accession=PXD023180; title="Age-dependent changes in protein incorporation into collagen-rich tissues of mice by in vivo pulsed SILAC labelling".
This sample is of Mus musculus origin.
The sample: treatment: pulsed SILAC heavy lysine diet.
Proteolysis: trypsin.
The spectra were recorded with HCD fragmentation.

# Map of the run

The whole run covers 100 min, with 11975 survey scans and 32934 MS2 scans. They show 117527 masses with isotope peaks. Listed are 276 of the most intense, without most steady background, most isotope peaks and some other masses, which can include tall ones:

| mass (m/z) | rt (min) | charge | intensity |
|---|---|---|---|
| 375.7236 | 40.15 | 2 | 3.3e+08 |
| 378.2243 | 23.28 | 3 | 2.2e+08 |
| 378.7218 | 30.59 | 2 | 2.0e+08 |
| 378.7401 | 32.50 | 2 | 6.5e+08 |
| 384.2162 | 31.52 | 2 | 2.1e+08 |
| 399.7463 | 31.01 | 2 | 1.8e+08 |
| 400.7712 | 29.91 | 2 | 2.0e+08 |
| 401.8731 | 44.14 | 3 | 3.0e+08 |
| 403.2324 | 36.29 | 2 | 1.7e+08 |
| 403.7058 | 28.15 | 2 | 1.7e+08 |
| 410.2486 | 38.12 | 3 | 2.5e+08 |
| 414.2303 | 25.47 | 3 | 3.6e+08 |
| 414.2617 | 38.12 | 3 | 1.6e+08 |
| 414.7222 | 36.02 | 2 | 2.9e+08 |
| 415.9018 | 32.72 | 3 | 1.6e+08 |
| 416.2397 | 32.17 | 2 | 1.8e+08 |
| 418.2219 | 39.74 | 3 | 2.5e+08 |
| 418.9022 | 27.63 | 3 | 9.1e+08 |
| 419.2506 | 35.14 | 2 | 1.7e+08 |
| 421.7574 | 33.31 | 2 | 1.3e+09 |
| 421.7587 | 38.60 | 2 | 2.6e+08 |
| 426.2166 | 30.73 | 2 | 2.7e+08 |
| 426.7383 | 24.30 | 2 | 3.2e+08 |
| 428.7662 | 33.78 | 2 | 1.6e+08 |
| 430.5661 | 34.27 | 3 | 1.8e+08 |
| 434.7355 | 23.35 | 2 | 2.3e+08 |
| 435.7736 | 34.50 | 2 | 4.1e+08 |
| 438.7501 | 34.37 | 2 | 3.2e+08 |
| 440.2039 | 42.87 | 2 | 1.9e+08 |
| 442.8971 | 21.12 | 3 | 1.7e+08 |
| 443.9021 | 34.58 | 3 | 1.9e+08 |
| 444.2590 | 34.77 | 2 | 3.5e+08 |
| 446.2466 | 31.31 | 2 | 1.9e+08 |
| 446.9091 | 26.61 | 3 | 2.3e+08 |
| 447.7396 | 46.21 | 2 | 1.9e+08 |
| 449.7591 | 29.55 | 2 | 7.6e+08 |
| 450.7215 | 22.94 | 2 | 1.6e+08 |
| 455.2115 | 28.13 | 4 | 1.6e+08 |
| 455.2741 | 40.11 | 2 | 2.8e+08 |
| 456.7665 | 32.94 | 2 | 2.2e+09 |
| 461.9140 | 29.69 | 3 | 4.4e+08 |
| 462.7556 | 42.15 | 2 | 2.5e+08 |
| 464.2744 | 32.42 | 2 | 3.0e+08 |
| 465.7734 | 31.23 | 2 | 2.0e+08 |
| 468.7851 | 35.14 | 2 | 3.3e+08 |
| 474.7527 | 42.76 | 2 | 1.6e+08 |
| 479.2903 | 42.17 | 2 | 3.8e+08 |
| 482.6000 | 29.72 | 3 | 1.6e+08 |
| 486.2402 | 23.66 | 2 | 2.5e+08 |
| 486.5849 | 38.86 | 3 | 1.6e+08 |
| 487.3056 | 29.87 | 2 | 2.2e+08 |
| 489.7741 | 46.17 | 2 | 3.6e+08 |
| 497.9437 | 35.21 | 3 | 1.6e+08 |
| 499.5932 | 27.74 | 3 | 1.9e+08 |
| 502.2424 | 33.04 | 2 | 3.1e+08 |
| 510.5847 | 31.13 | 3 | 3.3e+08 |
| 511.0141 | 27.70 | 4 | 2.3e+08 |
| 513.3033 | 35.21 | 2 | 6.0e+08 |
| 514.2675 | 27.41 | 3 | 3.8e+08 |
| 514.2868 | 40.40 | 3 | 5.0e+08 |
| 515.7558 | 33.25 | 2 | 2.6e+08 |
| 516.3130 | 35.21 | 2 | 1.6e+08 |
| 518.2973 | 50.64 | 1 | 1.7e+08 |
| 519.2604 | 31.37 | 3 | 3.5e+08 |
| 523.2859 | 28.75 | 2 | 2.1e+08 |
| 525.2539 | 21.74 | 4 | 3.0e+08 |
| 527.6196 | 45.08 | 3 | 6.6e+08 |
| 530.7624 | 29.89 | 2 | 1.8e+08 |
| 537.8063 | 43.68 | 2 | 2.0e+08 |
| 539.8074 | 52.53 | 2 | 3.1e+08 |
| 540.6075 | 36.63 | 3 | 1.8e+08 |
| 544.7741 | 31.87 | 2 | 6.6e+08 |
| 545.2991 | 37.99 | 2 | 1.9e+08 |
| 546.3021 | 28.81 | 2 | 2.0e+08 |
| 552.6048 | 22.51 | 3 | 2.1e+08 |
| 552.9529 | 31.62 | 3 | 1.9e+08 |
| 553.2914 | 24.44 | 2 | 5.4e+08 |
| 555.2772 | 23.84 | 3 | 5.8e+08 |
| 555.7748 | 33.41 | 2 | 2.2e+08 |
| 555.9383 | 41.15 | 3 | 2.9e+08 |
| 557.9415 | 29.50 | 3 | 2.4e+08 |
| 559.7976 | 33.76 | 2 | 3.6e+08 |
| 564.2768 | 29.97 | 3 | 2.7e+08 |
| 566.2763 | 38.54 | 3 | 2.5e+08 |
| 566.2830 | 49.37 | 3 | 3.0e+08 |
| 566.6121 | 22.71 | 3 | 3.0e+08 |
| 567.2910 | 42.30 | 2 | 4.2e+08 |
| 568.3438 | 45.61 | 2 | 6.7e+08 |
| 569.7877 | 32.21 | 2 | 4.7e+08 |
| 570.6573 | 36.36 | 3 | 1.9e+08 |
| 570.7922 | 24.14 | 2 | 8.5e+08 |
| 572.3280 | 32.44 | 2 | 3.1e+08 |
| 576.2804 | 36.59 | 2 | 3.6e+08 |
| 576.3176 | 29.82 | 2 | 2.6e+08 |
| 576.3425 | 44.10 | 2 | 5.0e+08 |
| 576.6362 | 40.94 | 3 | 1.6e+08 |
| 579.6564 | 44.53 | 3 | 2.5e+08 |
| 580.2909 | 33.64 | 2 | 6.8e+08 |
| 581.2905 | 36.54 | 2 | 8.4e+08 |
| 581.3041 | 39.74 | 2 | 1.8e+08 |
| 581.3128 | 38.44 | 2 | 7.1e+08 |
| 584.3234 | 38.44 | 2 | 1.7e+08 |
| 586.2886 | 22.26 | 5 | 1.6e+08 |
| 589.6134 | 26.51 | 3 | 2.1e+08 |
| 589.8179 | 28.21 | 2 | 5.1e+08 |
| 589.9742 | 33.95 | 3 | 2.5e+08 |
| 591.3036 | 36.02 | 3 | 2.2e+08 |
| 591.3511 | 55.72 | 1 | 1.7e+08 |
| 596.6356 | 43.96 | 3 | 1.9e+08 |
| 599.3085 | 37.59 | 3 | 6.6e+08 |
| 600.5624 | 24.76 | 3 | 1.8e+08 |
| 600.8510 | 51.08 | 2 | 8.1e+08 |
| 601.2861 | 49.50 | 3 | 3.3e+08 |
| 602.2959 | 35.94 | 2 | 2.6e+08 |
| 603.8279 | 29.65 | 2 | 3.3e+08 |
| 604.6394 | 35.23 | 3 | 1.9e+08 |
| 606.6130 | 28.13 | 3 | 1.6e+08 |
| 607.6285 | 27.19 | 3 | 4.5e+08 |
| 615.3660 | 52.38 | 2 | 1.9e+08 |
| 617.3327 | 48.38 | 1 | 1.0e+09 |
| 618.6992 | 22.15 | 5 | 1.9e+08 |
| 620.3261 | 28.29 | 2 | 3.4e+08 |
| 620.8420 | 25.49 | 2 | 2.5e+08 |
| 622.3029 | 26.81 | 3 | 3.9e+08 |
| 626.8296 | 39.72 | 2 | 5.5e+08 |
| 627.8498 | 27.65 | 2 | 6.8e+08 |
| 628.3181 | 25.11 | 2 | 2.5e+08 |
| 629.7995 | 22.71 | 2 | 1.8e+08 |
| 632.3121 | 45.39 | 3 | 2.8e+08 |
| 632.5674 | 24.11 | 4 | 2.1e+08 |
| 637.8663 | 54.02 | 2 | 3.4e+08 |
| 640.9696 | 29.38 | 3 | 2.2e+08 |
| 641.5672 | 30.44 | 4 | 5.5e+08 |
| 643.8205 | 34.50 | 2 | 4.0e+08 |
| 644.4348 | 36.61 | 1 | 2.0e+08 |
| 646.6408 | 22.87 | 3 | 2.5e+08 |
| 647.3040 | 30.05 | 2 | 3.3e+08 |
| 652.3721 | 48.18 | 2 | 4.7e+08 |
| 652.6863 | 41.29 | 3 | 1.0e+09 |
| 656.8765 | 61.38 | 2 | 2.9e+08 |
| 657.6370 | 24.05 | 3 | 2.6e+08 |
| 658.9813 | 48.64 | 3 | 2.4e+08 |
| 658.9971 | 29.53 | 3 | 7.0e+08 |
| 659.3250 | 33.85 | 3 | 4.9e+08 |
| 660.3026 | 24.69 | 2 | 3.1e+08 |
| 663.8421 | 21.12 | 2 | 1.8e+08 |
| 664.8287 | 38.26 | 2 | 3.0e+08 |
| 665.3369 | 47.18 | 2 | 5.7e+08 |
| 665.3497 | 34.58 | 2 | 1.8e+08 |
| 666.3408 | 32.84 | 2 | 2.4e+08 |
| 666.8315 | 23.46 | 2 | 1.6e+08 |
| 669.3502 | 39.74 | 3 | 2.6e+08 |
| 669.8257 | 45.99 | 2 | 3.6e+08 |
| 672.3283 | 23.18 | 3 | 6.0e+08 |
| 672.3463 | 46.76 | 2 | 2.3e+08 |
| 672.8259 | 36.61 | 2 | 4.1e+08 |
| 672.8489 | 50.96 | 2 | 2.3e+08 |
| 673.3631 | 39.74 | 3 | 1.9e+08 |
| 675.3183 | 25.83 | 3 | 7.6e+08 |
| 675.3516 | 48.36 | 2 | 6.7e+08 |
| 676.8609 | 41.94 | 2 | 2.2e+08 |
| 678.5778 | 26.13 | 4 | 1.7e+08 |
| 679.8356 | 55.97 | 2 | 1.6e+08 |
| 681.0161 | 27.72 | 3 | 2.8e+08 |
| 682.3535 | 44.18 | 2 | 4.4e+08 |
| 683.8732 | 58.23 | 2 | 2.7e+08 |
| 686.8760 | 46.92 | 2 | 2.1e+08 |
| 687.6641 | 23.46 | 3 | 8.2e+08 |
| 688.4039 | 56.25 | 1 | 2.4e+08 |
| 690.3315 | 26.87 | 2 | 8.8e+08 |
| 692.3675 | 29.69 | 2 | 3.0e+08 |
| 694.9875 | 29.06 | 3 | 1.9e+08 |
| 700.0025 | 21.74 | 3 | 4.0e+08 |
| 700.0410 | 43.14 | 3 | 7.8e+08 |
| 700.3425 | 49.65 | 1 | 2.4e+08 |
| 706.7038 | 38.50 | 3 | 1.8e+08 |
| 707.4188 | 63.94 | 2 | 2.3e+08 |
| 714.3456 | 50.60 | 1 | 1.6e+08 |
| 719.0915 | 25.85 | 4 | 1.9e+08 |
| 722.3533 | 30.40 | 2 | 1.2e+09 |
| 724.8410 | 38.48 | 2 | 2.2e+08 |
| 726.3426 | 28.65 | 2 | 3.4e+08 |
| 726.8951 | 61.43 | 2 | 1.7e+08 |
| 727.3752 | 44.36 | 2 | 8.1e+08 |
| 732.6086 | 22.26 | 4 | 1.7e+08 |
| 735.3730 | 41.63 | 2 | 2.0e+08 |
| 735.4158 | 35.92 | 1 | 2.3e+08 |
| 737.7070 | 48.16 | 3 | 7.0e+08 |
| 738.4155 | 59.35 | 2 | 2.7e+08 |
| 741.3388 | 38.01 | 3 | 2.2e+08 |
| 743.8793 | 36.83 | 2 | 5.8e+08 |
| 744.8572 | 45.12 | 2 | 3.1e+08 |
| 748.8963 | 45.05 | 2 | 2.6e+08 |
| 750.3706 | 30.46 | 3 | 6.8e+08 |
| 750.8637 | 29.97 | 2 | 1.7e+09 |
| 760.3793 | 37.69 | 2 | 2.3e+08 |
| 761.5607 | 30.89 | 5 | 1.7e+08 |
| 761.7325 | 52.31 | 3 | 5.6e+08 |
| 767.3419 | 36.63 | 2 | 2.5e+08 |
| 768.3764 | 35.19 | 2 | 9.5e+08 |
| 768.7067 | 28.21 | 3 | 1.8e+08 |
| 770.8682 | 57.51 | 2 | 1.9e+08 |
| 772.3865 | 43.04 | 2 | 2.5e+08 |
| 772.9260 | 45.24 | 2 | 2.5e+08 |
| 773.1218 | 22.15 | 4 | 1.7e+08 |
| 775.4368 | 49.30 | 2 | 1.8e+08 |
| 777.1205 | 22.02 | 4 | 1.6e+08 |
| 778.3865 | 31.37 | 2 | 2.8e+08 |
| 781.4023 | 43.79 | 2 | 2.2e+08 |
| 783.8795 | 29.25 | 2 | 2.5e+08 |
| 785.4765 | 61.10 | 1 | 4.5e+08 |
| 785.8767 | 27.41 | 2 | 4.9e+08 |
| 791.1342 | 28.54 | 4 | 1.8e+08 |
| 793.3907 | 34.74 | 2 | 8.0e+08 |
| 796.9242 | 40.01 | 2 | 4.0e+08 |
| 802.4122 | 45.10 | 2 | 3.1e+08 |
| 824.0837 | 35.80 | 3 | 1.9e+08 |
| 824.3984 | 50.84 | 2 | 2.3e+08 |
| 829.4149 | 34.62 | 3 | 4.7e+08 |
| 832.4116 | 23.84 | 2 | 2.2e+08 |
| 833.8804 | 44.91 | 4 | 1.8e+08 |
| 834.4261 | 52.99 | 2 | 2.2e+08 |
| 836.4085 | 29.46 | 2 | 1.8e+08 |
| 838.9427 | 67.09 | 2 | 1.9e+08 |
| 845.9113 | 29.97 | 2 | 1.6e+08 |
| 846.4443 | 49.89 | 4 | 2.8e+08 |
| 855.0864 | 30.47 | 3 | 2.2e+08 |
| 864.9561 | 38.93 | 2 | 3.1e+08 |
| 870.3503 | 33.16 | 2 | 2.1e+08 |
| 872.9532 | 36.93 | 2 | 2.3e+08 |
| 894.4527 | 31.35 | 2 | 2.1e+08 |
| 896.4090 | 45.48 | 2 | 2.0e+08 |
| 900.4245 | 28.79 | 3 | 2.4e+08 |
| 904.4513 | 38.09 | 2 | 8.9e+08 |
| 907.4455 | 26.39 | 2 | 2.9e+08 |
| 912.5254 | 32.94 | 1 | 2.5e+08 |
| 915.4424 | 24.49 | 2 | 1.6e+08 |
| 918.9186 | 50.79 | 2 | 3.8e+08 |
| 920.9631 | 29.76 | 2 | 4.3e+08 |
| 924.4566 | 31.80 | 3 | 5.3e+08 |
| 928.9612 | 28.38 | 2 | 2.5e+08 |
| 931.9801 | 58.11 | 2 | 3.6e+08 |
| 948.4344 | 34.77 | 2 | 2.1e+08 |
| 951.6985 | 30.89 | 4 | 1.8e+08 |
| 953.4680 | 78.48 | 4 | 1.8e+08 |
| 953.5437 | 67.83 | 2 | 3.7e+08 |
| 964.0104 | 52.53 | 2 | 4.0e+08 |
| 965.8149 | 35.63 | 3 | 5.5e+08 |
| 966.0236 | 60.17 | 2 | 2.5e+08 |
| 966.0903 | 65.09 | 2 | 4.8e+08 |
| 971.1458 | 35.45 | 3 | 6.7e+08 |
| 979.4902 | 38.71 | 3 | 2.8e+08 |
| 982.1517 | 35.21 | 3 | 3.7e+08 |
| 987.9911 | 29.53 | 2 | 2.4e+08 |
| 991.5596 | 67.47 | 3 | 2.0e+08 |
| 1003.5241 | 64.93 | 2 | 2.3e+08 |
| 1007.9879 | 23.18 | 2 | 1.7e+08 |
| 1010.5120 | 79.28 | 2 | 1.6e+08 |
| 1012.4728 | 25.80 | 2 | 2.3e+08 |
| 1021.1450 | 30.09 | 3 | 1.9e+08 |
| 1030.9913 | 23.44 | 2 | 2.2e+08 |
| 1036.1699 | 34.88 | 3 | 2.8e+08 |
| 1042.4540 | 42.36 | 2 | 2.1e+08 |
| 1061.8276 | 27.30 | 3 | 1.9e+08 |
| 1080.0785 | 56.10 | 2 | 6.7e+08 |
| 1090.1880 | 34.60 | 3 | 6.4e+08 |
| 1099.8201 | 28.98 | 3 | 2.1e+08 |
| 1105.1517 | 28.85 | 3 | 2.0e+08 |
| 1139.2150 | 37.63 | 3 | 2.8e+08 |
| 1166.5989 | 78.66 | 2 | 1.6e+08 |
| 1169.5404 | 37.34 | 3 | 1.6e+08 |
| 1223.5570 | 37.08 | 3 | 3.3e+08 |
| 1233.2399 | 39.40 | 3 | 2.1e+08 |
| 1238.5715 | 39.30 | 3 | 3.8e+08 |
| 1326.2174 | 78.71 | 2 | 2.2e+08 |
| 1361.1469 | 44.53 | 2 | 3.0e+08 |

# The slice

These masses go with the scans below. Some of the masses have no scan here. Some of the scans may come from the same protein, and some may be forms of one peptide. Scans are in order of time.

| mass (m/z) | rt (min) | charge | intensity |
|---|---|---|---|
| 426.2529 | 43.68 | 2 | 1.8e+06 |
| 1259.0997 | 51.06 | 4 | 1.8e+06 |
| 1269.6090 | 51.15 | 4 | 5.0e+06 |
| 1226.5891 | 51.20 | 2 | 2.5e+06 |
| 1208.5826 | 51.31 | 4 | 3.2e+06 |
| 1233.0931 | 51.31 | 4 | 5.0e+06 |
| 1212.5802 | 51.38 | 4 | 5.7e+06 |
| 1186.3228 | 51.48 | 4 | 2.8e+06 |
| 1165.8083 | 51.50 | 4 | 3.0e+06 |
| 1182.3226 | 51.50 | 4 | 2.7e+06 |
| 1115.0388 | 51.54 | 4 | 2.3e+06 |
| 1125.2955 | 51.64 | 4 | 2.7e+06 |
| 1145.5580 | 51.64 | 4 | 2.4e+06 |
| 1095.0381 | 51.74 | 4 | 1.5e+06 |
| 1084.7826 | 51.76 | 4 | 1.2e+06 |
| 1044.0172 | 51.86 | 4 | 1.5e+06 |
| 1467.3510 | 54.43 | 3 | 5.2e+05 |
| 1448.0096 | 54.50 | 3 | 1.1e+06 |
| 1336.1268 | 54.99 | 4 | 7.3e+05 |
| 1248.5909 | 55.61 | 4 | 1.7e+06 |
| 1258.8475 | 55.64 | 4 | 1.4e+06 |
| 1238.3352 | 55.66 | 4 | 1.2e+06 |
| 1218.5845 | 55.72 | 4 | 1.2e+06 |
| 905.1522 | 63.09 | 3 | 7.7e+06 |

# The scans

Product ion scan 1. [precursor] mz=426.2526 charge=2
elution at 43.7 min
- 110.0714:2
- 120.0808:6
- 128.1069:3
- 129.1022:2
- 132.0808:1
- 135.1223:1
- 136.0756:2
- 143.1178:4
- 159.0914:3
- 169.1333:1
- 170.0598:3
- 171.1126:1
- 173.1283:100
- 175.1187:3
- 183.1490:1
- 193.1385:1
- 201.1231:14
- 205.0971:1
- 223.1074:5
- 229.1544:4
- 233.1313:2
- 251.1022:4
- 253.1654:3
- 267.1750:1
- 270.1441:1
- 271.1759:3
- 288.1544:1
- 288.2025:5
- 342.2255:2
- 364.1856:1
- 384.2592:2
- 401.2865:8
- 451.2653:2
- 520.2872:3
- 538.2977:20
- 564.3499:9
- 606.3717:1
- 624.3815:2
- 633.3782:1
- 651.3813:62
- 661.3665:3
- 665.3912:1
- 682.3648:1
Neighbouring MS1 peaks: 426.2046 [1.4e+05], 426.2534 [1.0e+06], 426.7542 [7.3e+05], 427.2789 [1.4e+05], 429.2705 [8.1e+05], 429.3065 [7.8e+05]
Best candidate: SLSYIRI (85%); or SLSYLRL (10%)
The I/L forms fit the peaks equally well.
Source protein: Decorin (Dcn, P28654) (or a close relative)
Matched peaks for the leading candidate:
136.0756	Y immonium
173.1283	a2+
201.1231	b2+
223.1074	int(SY-CO)
251.1022	int(SY)
270.1441	b3-H2O+
271.1759	y2-NH3+
288.1544	b3+
288.2025	y2+
364.1856	int(LSY)
384.2592	y3-NH3+
401.2865	y3+
520.2872	int(SYIR)
564.3499	y4+
651.3813	y5+

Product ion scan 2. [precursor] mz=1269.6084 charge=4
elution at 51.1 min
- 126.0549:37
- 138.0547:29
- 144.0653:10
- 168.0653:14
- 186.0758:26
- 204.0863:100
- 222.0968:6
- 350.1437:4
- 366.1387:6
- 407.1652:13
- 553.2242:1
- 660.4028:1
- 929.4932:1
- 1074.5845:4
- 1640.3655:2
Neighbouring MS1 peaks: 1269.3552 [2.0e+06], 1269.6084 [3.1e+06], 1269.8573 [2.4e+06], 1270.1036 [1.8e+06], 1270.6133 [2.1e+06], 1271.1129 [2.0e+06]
Best candidate: no reliable match

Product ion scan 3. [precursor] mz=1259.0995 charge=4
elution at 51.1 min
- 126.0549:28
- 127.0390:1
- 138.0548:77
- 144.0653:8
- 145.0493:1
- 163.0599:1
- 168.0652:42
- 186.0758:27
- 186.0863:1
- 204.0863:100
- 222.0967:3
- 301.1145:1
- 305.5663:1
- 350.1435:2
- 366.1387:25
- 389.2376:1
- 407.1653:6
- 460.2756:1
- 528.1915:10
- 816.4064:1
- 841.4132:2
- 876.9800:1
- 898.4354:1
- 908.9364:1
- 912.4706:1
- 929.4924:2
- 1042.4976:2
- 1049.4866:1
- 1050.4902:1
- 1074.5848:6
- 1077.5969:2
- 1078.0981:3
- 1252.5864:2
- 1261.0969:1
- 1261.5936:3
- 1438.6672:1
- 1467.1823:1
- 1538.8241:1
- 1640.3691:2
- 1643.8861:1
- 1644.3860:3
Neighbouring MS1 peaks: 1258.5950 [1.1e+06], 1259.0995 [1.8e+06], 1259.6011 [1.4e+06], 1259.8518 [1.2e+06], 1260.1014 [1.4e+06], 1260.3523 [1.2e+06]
Best candidate: not identified

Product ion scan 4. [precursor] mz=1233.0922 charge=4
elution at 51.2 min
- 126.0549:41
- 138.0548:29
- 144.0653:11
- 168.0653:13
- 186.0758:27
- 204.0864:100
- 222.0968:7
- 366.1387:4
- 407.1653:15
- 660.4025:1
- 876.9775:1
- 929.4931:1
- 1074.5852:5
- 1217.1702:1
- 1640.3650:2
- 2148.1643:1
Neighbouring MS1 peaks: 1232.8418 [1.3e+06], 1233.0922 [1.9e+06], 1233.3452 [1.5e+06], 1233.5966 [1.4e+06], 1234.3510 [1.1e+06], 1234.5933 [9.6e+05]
Best candidate: no reliable match

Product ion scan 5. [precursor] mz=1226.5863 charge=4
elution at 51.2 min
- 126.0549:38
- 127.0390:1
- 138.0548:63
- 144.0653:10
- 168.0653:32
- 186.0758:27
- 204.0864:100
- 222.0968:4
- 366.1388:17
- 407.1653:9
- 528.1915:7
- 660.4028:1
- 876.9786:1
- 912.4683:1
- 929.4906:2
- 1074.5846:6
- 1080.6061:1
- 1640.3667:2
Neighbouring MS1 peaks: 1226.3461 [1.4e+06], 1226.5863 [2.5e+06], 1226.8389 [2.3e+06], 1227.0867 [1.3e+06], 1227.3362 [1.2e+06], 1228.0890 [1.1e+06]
Best candidate: unknown

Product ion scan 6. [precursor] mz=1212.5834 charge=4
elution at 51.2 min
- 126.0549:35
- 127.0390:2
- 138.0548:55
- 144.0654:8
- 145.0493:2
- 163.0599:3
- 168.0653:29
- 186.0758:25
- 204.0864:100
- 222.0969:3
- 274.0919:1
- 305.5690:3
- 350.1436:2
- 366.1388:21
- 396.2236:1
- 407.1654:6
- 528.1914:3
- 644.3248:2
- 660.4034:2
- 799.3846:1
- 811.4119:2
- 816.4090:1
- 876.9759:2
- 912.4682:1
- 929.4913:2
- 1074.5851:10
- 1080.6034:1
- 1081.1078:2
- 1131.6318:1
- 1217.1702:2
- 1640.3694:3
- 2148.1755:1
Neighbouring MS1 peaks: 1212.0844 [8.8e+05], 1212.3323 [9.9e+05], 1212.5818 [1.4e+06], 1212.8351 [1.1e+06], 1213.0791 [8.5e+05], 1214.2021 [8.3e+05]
Best candidate: no confident match

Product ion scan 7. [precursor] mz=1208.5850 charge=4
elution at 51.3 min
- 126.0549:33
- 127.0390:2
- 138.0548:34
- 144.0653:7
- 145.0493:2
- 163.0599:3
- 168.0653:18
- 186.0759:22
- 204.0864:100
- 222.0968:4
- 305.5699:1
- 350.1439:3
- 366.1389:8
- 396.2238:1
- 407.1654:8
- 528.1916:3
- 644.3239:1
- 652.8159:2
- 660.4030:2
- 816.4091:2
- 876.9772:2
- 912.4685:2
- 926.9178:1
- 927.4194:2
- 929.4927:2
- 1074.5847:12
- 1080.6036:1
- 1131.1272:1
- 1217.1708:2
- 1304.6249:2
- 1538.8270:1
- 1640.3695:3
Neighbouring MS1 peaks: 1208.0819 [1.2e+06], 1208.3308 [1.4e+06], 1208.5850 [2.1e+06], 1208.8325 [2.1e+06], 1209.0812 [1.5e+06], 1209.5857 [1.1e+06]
Best candidate: no peptide assigned

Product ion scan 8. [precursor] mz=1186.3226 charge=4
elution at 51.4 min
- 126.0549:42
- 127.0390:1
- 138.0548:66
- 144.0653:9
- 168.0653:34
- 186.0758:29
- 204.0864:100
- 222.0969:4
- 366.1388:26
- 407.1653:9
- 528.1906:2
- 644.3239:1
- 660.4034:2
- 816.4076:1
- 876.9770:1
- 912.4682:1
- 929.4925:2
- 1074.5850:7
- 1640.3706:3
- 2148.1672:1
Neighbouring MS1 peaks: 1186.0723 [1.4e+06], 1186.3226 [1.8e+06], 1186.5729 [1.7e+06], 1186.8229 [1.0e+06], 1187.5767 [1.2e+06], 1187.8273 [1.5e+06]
Best candidate: no confident match

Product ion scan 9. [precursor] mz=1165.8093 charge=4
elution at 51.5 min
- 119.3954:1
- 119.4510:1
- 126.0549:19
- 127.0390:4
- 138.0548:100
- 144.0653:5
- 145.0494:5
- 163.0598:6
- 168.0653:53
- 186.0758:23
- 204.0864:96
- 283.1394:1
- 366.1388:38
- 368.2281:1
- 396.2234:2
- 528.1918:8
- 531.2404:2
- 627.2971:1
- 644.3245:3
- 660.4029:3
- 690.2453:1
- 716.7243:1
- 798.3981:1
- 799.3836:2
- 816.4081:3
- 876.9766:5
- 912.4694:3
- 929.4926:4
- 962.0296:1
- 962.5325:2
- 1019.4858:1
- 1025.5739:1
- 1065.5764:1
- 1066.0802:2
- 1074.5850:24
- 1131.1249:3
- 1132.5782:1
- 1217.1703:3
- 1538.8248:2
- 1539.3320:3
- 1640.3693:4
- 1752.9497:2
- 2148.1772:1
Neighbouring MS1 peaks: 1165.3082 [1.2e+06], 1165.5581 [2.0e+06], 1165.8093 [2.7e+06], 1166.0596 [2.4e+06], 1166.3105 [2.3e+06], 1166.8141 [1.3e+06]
Best candidate: ISDTN[Glycan:HexNAc3Hex6]ITAIPQGLPTSLTEVHLDGNKITK as its M+2 isotope (90%)
Source protein: Decorin (Dcn, P28654)
Matched peaks:
138.0548	HexNAc fragment
144.0653	HexNAc fragment
168.0653	HexNAc-2H2O
186.0758	HexNAc-H2O
204.0864	HexNAc
283.1394	int(PQG)
366.1388	HexHexNAc
396.2234	int(IPQG)
528.1918	Hex2HexNAc
531.2404	b5+
627.2971	b6-NH3+
644.3245	b6+
660.4029	y6+
716.7243	y20+++
798.3981	b8-H2O+
799.3836	b8-NH3+
816.4081	b8+
876.9766	y16++
912.4694	b9-NH3+
929.4926	b9+
962.0296	y18++
962.5325	y18++ isotope
1025.5739	y9+
1065.5764	y20-H2O++
1066.0802	y20-NH3++
1074.5850	y20++
1131.1249	y21++
1217.1703	y23++
1538.8248	Y0++
1539.3320	Y0++ isotope
1640.3693	Y1++
1752.9497	y16+
2148.1772	y20+

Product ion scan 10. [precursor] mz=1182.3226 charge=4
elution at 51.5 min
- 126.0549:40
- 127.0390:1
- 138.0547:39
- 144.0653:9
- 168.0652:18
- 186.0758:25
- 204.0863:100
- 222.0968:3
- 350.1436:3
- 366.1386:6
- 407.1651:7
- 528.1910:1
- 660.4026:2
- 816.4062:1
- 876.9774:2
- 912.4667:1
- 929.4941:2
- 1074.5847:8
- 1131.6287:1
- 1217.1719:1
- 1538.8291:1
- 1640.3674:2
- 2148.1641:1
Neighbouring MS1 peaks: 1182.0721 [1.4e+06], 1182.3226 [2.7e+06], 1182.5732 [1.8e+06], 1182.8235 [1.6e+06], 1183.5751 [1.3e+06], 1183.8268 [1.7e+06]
Best candidate: no peptide assigned

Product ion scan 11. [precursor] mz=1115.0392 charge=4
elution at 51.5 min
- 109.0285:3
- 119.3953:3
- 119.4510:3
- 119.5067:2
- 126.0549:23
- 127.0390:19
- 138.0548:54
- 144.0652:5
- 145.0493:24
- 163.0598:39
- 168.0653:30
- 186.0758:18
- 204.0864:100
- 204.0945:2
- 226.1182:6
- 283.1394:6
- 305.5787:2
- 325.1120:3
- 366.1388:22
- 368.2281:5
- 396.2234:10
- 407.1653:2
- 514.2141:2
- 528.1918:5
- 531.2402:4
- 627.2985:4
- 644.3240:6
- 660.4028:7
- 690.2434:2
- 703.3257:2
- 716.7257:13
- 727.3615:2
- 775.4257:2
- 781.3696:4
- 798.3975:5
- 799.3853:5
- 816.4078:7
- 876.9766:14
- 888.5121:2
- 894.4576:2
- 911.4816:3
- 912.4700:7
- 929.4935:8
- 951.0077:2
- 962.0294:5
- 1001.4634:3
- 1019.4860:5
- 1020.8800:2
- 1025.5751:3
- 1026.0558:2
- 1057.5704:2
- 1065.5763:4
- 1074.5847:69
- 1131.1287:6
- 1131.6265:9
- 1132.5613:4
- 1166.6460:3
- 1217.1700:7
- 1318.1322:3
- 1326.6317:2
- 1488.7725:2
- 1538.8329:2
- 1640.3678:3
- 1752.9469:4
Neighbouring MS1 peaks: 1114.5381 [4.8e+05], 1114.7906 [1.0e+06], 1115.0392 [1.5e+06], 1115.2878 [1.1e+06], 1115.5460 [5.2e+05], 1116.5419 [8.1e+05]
Best candidate: ISDTN[Glycan:HexNAc2Hex6]ITAIPQGLPTSLTEVHLDGNKITK as its M+2 isotope (90%)
Source protein: Decorin (Dcn, P28654)
Matched peaks:
138.0548	HexNAc fragment
144.0652	HexNAc fragment
168.0653	HexNAc-2H2O
186.0758	HexNAc-H2O
204.0864	HexNAc
226.1182	int(PQ)
283.1394	int(PQG)
366.1388	HexHexNAc
396.2234	int(IPQG)
514.2141	b5-NH3+
528.1918	Hex2HexNAc
531.2402	b5+
627.2985	b6-NH3+
644.3240	b6+
660.4028	y6+
716.7257	y20+++
727.3615	b7-H2O+
775.4257	y7+
798.3975	b8-H2O+
799.3853	b8-NH3+
816.4078	b8+
876.9766	y16++
888.5121	y8+
911.4816	b9-H2O+
912.4700	b9-NH3+
929.4935	b9+
962.0294	y18++
1025.5751	y9+
1026.0558	y19++
1065.5763	y20-H2O++
1074.5847	y20++
1131.1287	y21++
1131.6265	y21++ isotope
1166.6460	y22++
1217.1700	y23++
1538.8329	Y0++
1640.3678	Y1++
1752.9469	y16+

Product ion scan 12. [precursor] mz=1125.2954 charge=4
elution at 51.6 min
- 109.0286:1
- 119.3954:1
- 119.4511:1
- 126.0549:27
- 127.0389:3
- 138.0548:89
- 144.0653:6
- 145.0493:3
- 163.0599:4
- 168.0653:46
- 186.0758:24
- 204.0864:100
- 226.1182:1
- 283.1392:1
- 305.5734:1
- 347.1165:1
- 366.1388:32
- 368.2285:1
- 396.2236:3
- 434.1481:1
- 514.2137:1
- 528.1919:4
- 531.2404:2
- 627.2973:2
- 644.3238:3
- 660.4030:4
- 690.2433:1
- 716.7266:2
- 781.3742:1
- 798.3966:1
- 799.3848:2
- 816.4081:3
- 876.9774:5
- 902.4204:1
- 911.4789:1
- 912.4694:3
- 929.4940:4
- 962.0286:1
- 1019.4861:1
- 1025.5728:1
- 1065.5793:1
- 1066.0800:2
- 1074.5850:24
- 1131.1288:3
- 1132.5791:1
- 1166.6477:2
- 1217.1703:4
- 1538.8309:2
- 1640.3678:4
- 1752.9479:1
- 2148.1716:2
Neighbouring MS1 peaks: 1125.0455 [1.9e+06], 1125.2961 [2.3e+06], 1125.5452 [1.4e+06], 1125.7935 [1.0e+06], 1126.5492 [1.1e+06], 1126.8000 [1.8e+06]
Best candidate: ISDTN[Glycan:HexNAc3Hex5]ITAIPQGLPTSLTEVHLDGNKITK as its M+2 isotope (90%)
Source protein: Decorin (Dcn, P28654)
Matched peaks:
138.0548	HexNAc fragment
144.0653	HexNAc fragment
168.0653	HexNAc-2H2O
186.0758	HexNAc-H2O
204.0864	HexNAc
226.1182	int(PQ)
283.1392	int(PQG)
366.1388	HexHexNAc
396.2236	int(IPQG)
514.2137	b5-NH3+
528.1919	Hex2HexNAc
531.2404	b5+
627.2973	b6-NH3+
644.3238	b6+
660.4030	y6+
716.7266	y20+++
798.3966	b8-H2O+
799.3848	b8-NH3+
816.4081	b8+
876.9774	y16++
911.4789	b9-H2O+
912.4694	b9-NH3+
929.4940	b9+
962.0286	y18++
1025.5728	y9+
1065.5793	y20-H2O++
1066.0800	y20-NH3++
1074.5850	y20++
1131.1288	y21++
1166.6477	y22++
1217.1703	y23++
1538.8309	Y0++
1640.3678	Y1++
1752.9479	y16+
2148.1716	y20+

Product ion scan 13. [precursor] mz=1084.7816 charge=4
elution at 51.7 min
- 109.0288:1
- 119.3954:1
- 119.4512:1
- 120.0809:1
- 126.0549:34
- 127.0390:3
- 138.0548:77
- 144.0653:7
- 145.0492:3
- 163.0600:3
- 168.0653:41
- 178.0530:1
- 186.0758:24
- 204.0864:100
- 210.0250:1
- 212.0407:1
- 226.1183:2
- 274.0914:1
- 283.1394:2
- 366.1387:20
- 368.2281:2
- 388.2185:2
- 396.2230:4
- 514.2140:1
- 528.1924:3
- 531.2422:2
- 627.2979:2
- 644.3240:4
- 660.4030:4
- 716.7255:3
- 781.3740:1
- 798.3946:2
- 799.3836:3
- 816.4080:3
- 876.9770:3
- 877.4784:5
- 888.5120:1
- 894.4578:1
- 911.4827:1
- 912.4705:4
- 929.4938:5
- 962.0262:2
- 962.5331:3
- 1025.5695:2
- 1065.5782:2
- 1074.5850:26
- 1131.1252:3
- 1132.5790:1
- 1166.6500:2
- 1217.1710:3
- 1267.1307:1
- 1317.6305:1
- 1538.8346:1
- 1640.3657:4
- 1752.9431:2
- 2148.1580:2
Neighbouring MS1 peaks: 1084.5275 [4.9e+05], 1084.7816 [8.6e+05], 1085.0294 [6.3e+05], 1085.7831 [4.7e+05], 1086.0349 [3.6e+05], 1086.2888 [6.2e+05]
Best candidate: ISDTN[Glycan:HexNAc3Hex4]ITAIPQGLPTSLTEVHLDGNKITK as its M+2 isotope (90%)
Source protein: Decorin (Dcn, P28654)
Matched peaks:
138.0548	HexNAc fragment
144.0653	HexNAc fragment
168.0653	HexNAc-2H2O
186.0758	HexNAc-H2O
204.0864	HexNAc
226.1183	int(PQ)
283.1394	int(PQG)
366.1387	HexHexNAc
388.2185	y7++
396.2230	int(IPQG)
514.2140	b5-NH3+
528.1924	Hex2HexNAc
531.2422	b5+
627.2979	b6-NH3+
644.3240	b6+
660.4030	y6+
716.7255	y20+++
798.3946	b8-H2O+
799.3836	b8-NH3+
816.4080	b8+
876.9770	y16++
877.4784	y16++ isotope
888.5120	y8+
911.4827	b9-H2O+
912.4705	b9-NH3+
929.4938	b9+
962.0262	y18++
962.5331	y18++ isotope
1025.5695	y9+
1065.5782	y20-H2O++
1074.5850	y20++
1131.1252	y21++
1166.6500	y22++
1217.1710	y23++
1538.8346	Y0++
1640.3657	Y1++
1752.9431	y16+
2148.1580	y20+

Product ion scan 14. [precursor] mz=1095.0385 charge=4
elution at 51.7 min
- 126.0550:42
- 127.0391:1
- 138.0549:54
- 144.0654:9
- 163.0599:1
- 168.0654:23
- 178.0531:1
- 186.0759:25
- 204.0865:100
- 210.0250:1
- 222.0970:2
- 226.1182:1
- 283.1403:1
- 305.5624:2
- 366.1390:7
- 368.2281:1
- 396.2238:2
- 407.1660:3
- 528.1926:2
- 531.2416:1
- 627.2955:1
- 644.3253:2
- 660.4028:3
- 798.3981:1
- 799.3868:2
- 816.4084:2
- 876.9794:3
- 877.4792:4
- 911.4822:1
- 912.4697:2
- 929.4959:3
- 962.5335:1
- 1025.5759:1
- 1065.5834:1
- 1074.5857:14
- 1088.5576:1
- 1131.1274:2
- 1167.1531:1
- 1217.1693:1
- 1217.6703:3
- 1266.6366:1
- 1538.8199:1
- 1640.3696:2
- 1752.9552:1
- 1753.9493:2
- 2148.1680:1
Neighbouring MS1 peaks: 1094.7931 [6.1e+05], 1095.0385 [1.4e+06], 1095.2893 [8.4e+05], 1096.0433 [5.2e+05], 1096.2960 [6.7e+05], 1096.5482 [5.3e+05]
Best candidate: ISDTN[Glycan:HexNAc4Hex3]ITAIPQGLPTSLTEVHLDGNKITK as its M+2 isotope (90%)
Source protein: Decorin (Dcn, P28654)
Matched peaks:
138.0549	HexNAc fragment
144.0654	HexNAc fragment
168.0654	HexNAc-2H2O
186.0759	HexNAc-H2O
204.0865	HexNAc
226.1182	int(PQ)
283.1403	int(PQG)
366.1390	HexHexNAc
396.2238	int(IPQG)
528.1926	Hex2HexNAc
531.2416	b5+
627.2955	b6-NH3+
644.3253	b6+
660.4028	y6+
798.3981	b8-H2O+
799.3868	b8-NH3+
816.4084	b8+
876.9794	y16++
877.4792	y16++ isotope
911.4822	b9-H2O+
912.4697	b9-NH3+
929.4959	b9+
1025.5759	y9+
1065.5834	y20-H2O++
1074.5857	y20++
1131.1274	y21++
1217.1693	y23++
1217.6703	y23++ isotope
1538.8199	Y0++
1640.3696	Y1++
1752.9552	y16+
1753.9493	y16+ isotope
2148.1680	y20+

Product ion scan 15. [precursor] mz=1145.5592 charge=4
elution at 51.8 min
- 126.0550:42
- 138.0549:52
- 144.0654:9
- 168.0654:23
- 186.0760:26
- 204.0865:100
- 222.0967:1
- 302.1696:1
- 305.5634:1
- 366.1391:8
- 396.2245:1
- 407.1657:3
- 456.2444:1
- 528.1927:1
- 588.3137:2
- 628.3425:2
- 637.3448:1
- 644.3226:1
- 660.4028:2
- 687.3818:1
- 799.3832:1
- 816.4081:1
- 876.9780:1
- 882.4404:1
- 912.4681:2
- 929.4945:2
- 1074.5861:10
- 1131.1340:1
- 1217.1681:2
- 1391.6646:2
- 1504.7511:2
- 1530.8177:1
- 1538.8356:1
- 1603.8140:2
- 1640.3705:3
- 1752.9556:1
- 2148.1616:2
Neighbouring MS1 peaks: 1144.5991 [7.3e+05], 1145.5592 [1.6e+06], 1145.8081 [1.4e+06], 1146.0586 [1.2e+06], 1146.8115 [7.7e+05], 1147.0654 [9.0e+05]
Best candidate: no reliable match

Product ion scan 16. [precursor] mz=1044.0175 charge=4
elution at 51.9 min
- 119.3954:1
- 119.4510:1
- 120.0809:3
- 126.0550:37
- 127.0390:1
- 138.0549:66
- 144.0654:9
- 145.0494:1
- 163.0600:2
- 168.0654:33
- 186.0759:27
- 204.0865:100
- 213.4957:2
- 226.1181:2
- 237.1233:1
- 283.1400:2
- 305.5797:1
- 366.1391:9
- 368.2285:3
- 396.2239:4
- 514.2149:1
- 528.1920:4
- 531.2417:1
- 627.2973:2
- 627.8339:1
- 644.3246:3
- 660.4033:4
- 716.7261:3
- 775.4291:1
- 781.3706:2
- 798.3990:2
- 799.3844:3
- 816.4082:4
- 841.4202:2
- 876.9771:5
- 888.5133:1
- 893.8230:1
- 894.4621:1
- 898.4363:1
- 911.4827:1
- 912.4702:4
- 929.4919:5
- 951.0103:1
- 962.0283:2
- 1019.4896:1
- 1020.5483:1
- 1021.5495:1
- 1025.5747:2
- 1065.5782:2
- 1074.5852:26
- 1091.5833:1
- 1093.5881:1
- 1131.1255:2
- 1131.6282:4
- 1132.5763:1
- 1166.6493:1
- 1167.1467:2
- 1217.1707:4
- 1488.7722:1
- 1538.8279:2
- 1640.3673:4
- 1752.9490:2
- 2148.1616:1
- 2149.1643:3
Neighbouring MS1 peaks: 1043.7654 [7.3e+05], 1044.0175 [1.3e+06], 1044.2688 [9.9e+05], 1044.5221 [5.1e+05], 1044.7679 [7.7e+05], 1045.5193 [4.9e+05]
Best candidate: ISDTN[Glycan:HexNAc3Hex3]ITAIPQGLPTSLTEVHLDGNKITK as its M+1 isotope (90%)
Source protein: Decorin (Dcn, P28654)
Matched peaks:
138.0549	HexNAc fragment
144.0654	HexNAc fragment
168.0654	HexNAc-2H2O
186.0759	HexNAc-H2O
204.0865	HexNAc
226.1181	int(PQ)
283.1400	int(PQG)
366.1391	HexHexNAc
396.2239	int(IPQG)
514.2149	b5-NH3+
528.1920	Hex2HexNAc
531.2417	b5+
627.2973	b6-NH3+
644.3246	b6+
660.4033	y6+
716.7261	y20+++
775.4291	y7+
798.3990	b8-H2O+
799.3844	b8-NH3+
816.4082	b8+
876.9771	y16++
888.5133	y8+
911.4827	b9-H2O+
912.4702	b9-NH3+
929.4919	b9+
962.0283	y18++
1025.5747	y9+
1065.5782	y20-H2O++
1074.5852	y20++
1131.1255	y21++
1131.6282	y21++ isotope
1166.6493	y22++
1167.1467	y22++ isotope
1217.1707	y23++
1538.8279	Y0++
1640.3673	Y1++
1752.9490	y16+
2148.1616	y20+
2149.1643	y20+ isotope

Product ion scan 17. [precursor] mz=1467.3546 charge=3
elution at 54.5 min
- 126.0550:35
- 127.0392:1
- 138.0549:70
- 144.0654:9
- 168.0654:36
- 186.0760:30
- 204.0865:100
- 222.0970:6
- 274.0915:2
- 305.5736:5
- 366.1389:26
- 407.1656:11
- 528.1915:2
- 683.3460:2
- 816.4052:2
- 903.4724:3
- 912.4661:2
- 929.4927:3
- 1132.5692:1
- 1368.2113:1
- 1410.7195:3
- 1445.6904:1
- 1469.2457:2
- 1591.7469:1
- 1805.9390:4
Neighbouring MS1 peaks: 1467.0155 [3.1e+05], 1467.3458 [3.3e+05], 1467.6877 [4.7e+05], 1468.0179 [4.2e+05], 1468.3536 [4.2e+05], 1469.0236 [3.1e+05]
Best candidate: unknown

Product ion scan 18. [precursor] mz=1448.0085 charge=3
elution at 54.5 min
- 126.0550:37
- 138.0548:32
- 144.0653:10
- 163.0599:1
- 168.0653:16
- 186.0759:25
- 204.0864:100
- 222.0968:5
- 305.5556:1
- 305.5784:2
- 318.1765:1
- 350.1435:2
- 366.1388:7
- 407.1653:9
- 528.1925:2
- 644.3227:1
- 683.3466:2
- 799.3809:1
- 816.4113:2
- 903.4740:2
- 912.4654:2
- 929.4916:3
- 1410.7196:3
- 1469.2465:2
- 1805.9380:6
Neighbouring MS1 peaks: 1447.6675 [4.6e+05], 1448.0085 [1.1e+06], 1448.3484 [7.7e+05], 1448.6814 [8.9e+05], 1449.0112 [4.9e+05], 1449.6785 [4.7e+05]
Best candidate: unassigned

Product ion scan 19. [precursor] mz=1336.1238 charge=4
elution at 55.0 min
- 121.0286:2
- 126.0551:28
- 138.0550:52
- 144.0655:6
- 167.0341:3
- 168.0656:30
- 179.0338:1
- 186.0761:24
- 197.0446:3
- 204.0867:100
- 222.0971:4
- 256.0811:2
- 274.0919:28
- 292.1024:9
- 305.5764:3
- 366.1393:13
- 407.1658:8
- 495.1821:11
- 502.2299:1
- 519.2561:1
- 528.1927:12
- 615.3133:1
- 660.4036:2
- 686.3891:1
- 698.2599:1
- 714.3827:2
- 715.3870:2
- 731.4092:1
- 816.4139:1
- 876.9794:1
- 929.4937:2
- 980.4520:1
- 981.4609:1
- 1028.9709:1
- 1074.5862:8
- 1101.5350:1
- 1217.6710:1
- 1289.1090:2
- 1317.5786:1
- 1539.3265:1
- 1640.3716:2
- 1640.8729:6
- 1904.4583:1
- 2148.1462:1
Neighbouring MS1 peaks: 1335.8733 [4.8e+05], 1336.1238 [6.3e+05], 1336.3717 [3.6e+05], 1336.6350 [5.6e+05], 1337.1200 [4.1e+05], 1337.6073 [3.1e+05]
Best candidate: none found

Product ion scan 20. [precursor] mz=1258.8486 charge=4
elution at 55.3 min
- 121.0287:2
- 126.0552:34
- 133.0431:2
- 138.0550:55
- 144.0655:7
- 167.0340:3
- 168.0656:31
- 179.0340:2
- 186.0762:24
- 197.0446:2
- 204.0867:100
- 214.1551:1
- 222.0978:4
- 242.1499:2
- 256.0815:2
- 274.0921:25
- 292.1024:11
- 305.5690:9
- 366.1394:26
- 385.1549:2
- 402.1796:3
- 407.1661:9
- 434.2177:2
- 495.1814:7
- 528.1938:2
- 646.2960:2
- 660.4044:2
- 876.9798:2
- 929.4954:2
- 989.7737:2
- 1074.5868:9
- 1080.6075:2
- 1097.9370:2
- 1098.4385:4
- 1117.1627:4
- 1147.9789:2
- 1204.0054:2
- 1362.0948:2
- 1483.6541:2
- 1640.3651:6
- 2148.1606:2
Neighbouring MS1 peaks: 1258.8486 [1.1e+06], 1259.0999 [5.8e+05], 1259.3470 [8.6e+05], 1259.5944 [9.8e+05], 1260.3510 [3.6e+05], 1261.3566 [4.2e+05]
Best candidate: not identified

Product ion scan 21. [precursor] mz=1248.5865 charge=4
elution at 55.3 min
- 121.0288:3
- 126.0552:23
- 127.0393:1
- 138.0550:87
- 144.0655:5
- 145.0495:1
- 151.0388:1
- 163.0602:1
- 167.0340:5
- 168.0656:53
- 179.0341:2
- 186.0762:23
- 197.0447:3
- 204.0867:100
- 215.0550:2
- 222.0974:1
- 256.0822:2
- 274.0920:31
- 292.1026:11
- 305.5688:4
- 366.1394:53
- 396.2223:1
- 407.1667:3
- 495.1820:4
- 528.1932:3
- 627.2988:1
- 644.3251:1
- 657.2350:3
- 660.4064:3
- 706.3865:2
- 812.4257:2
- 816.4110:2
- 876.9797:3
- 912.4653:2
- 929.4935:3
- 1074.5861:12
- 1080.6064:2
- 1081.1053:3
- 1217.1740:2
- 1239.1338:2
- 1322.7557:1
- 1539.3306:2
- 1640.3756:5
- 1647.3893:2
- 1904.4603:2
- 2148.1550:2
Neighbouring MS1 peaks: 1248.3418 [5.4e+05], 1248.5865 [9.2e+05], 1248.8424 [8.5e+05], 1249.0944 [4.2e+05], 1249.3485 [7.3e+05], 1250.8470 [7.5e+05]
Best candidate: no confident match

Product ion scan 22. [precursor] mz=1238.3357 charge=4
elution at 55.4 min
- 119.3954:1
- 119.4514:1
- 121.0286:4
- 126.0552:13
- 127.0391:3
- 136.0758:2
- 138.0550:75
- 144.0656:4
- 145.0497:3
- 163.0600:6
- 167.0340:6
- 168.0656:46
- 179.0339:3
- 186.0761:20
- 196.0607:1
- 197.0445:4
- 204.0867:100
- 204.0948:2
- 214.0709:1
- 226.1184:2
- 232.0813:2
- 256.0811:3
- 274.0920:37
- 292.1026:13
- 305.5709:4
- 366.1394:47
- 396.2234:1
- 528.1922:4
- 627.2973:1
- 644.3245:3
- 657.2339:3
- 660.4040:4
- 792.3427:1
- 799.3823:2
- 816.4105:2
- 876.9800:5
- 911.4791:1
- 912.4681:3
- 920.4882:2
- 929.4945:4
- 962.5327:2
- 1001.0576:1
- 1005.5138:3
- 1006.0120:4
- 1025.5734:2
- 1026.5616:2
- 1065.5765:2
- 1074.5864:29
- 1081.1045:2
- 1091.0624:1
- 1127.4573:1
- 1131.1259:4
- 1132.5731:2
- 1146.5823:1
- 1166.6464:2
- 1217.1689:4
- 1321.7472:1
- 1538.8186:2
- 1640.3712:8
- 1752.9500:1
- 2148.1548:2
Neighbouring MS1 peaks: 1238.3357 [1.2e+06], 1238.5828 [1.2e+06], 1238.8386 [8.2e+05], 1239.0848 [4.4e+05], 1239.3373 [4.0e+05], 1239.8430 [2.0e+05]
Best candidate: ISDTN[Glycan:HexNAc3Hex6NeuAc1]ITAIPQGLPTSLTEVHLDGNKITK as its M+1 isotope (90%)
Source protein: Decorin (Dcn, P28654)
Matched peaks:
138.0550	HexNAc fragment
144.0656	HexNAc fragment
168.0656	HexNAc-2H2O
186.0761	HexNAc-H2O
204.0867	HexNAc
226.1184	int(PQ)
274.0920	NeuAc-H2O
292.1026	NeuAc
366.1394	HexHexNAc
396.2234	int(IPQG)
528.1922	Hex2HexNAc
627.2973	b6-NH3+
644.3245	b6+
657.2339	HexHexNAcNeuAc
660.4040	y6+
799.3823	b8-NH3+
816.4105	b8+
876.9800	y16++
911.4791	b9-H2O+
912.4681	b9-NH3+
929.4945	b9+
1025.5734	y9+
1065.5765	y20-H2O++
1074.5864	y20++
1131.1259	y21++
1166.6464	y22++
1217.1689	y23++
1538.8186	Y0++
1640.3712	Y1++
1752.9500	y16+
2148.1548	y20+

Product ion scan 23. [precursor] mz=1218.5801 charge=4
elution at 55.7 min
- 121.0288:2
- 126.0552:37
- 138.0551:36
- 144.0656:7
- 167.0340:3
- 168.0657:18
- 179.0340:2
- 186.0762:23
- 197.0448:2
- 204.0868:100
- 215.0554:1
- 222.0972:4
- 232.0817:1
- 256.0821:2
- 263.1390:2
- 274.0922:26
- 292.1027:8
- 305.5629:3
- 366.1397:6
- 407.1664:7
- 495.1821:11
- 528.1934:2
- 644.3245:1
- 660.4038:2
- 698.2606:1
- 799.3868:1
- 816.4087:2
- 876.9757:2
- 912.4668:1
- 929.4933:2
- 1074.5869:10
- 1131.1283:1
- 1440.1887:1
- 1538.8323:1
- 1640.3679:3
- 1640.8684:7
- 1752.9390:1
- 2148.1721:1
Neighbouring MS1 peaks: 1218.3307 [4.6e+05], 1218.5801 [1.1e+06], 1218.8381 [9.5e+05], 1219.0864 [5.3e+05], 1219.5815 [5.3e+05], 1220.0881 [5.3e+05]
Best candidate: not identified

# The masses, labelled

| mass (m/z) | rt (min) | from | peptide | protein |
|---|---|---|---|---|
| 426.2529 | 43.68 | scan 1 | SLSYIRI | Dcn (or a close relative) |
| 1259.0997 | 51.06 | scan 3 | unknown | - |
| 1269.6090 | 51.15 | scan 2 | unknown | - |
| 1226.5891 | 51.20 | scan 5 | unknown | - |
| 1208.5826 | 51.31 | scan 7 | unknown | - |
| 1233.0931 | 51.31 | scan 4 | unknown | - |
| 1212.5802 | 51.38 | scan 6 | unknown | - |
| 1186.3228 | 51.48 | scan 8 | unknown | - |
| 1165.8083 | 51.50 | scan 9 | ISDTN[Glycan:HexNAc3Hex6]ITAIPQGLPTSLTEVHLDGNKITK as its M+2 isotope | Dcn |
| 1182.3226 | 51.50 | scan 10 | unknown | - |
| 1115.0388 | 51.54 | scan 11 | ISDTN[Glycan:HexNAc2Hex6]ITAIPQGLPTSLTEVHLDGNKITK as its M+2 isotope | Dcn |
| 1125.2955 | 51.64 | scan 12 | ISDTN[Glycan:HexNAc3Hex5]ITAIPQGLPTSLTEVHLDGNKITK as its M+2 isotope | Dcn |
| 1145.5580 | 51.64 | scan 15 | unknown | - |
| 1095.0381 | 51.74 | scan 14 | ISDTN[Glycan:HexNAc4Hex3]ITAIPQGLPTSLTEVHLDGNKITK as its M+2 isotope | Dcn |
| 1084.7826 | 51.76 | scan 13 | ISDTN[Glycan:HexNAc3Hex4]ITAIPQGLPTSLTEVHLDGNKITK as its M+2 isotope | Dcn |
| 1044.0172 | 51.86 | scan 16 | ISDTN[Glycan:HexNAc3Hex3]ITAIPQGLPTSLTEVHLDGNKITK as its M+1 isotope | Dcn |
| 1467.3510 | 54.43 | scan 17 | unknown | - |
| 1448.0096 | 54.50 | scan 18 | unknown | - |
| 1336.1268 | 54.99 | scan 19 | unknown | - |
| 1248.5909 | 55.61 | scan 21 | unknown | - |
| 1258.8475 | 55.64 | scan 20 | unknown | - |
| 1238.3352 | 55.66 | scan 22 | ISDTN[Glycan:HexNAc3Hex6NeuAc1]ITAIPQGLPTSLTEVHLDGNKITK as its M+1 isotope | Dcn |
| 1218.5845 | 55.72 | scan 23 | unknown | - |
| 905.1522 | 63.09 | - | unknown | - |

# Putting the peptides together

- Scans 1, 9, 11, 12, 13, 14, 16 and 22: 2 peptides of Decorin (Dcn, P28654). These scans cover residues 196-230 of its 354 residues. 1 of the peptides could also come from a close relative.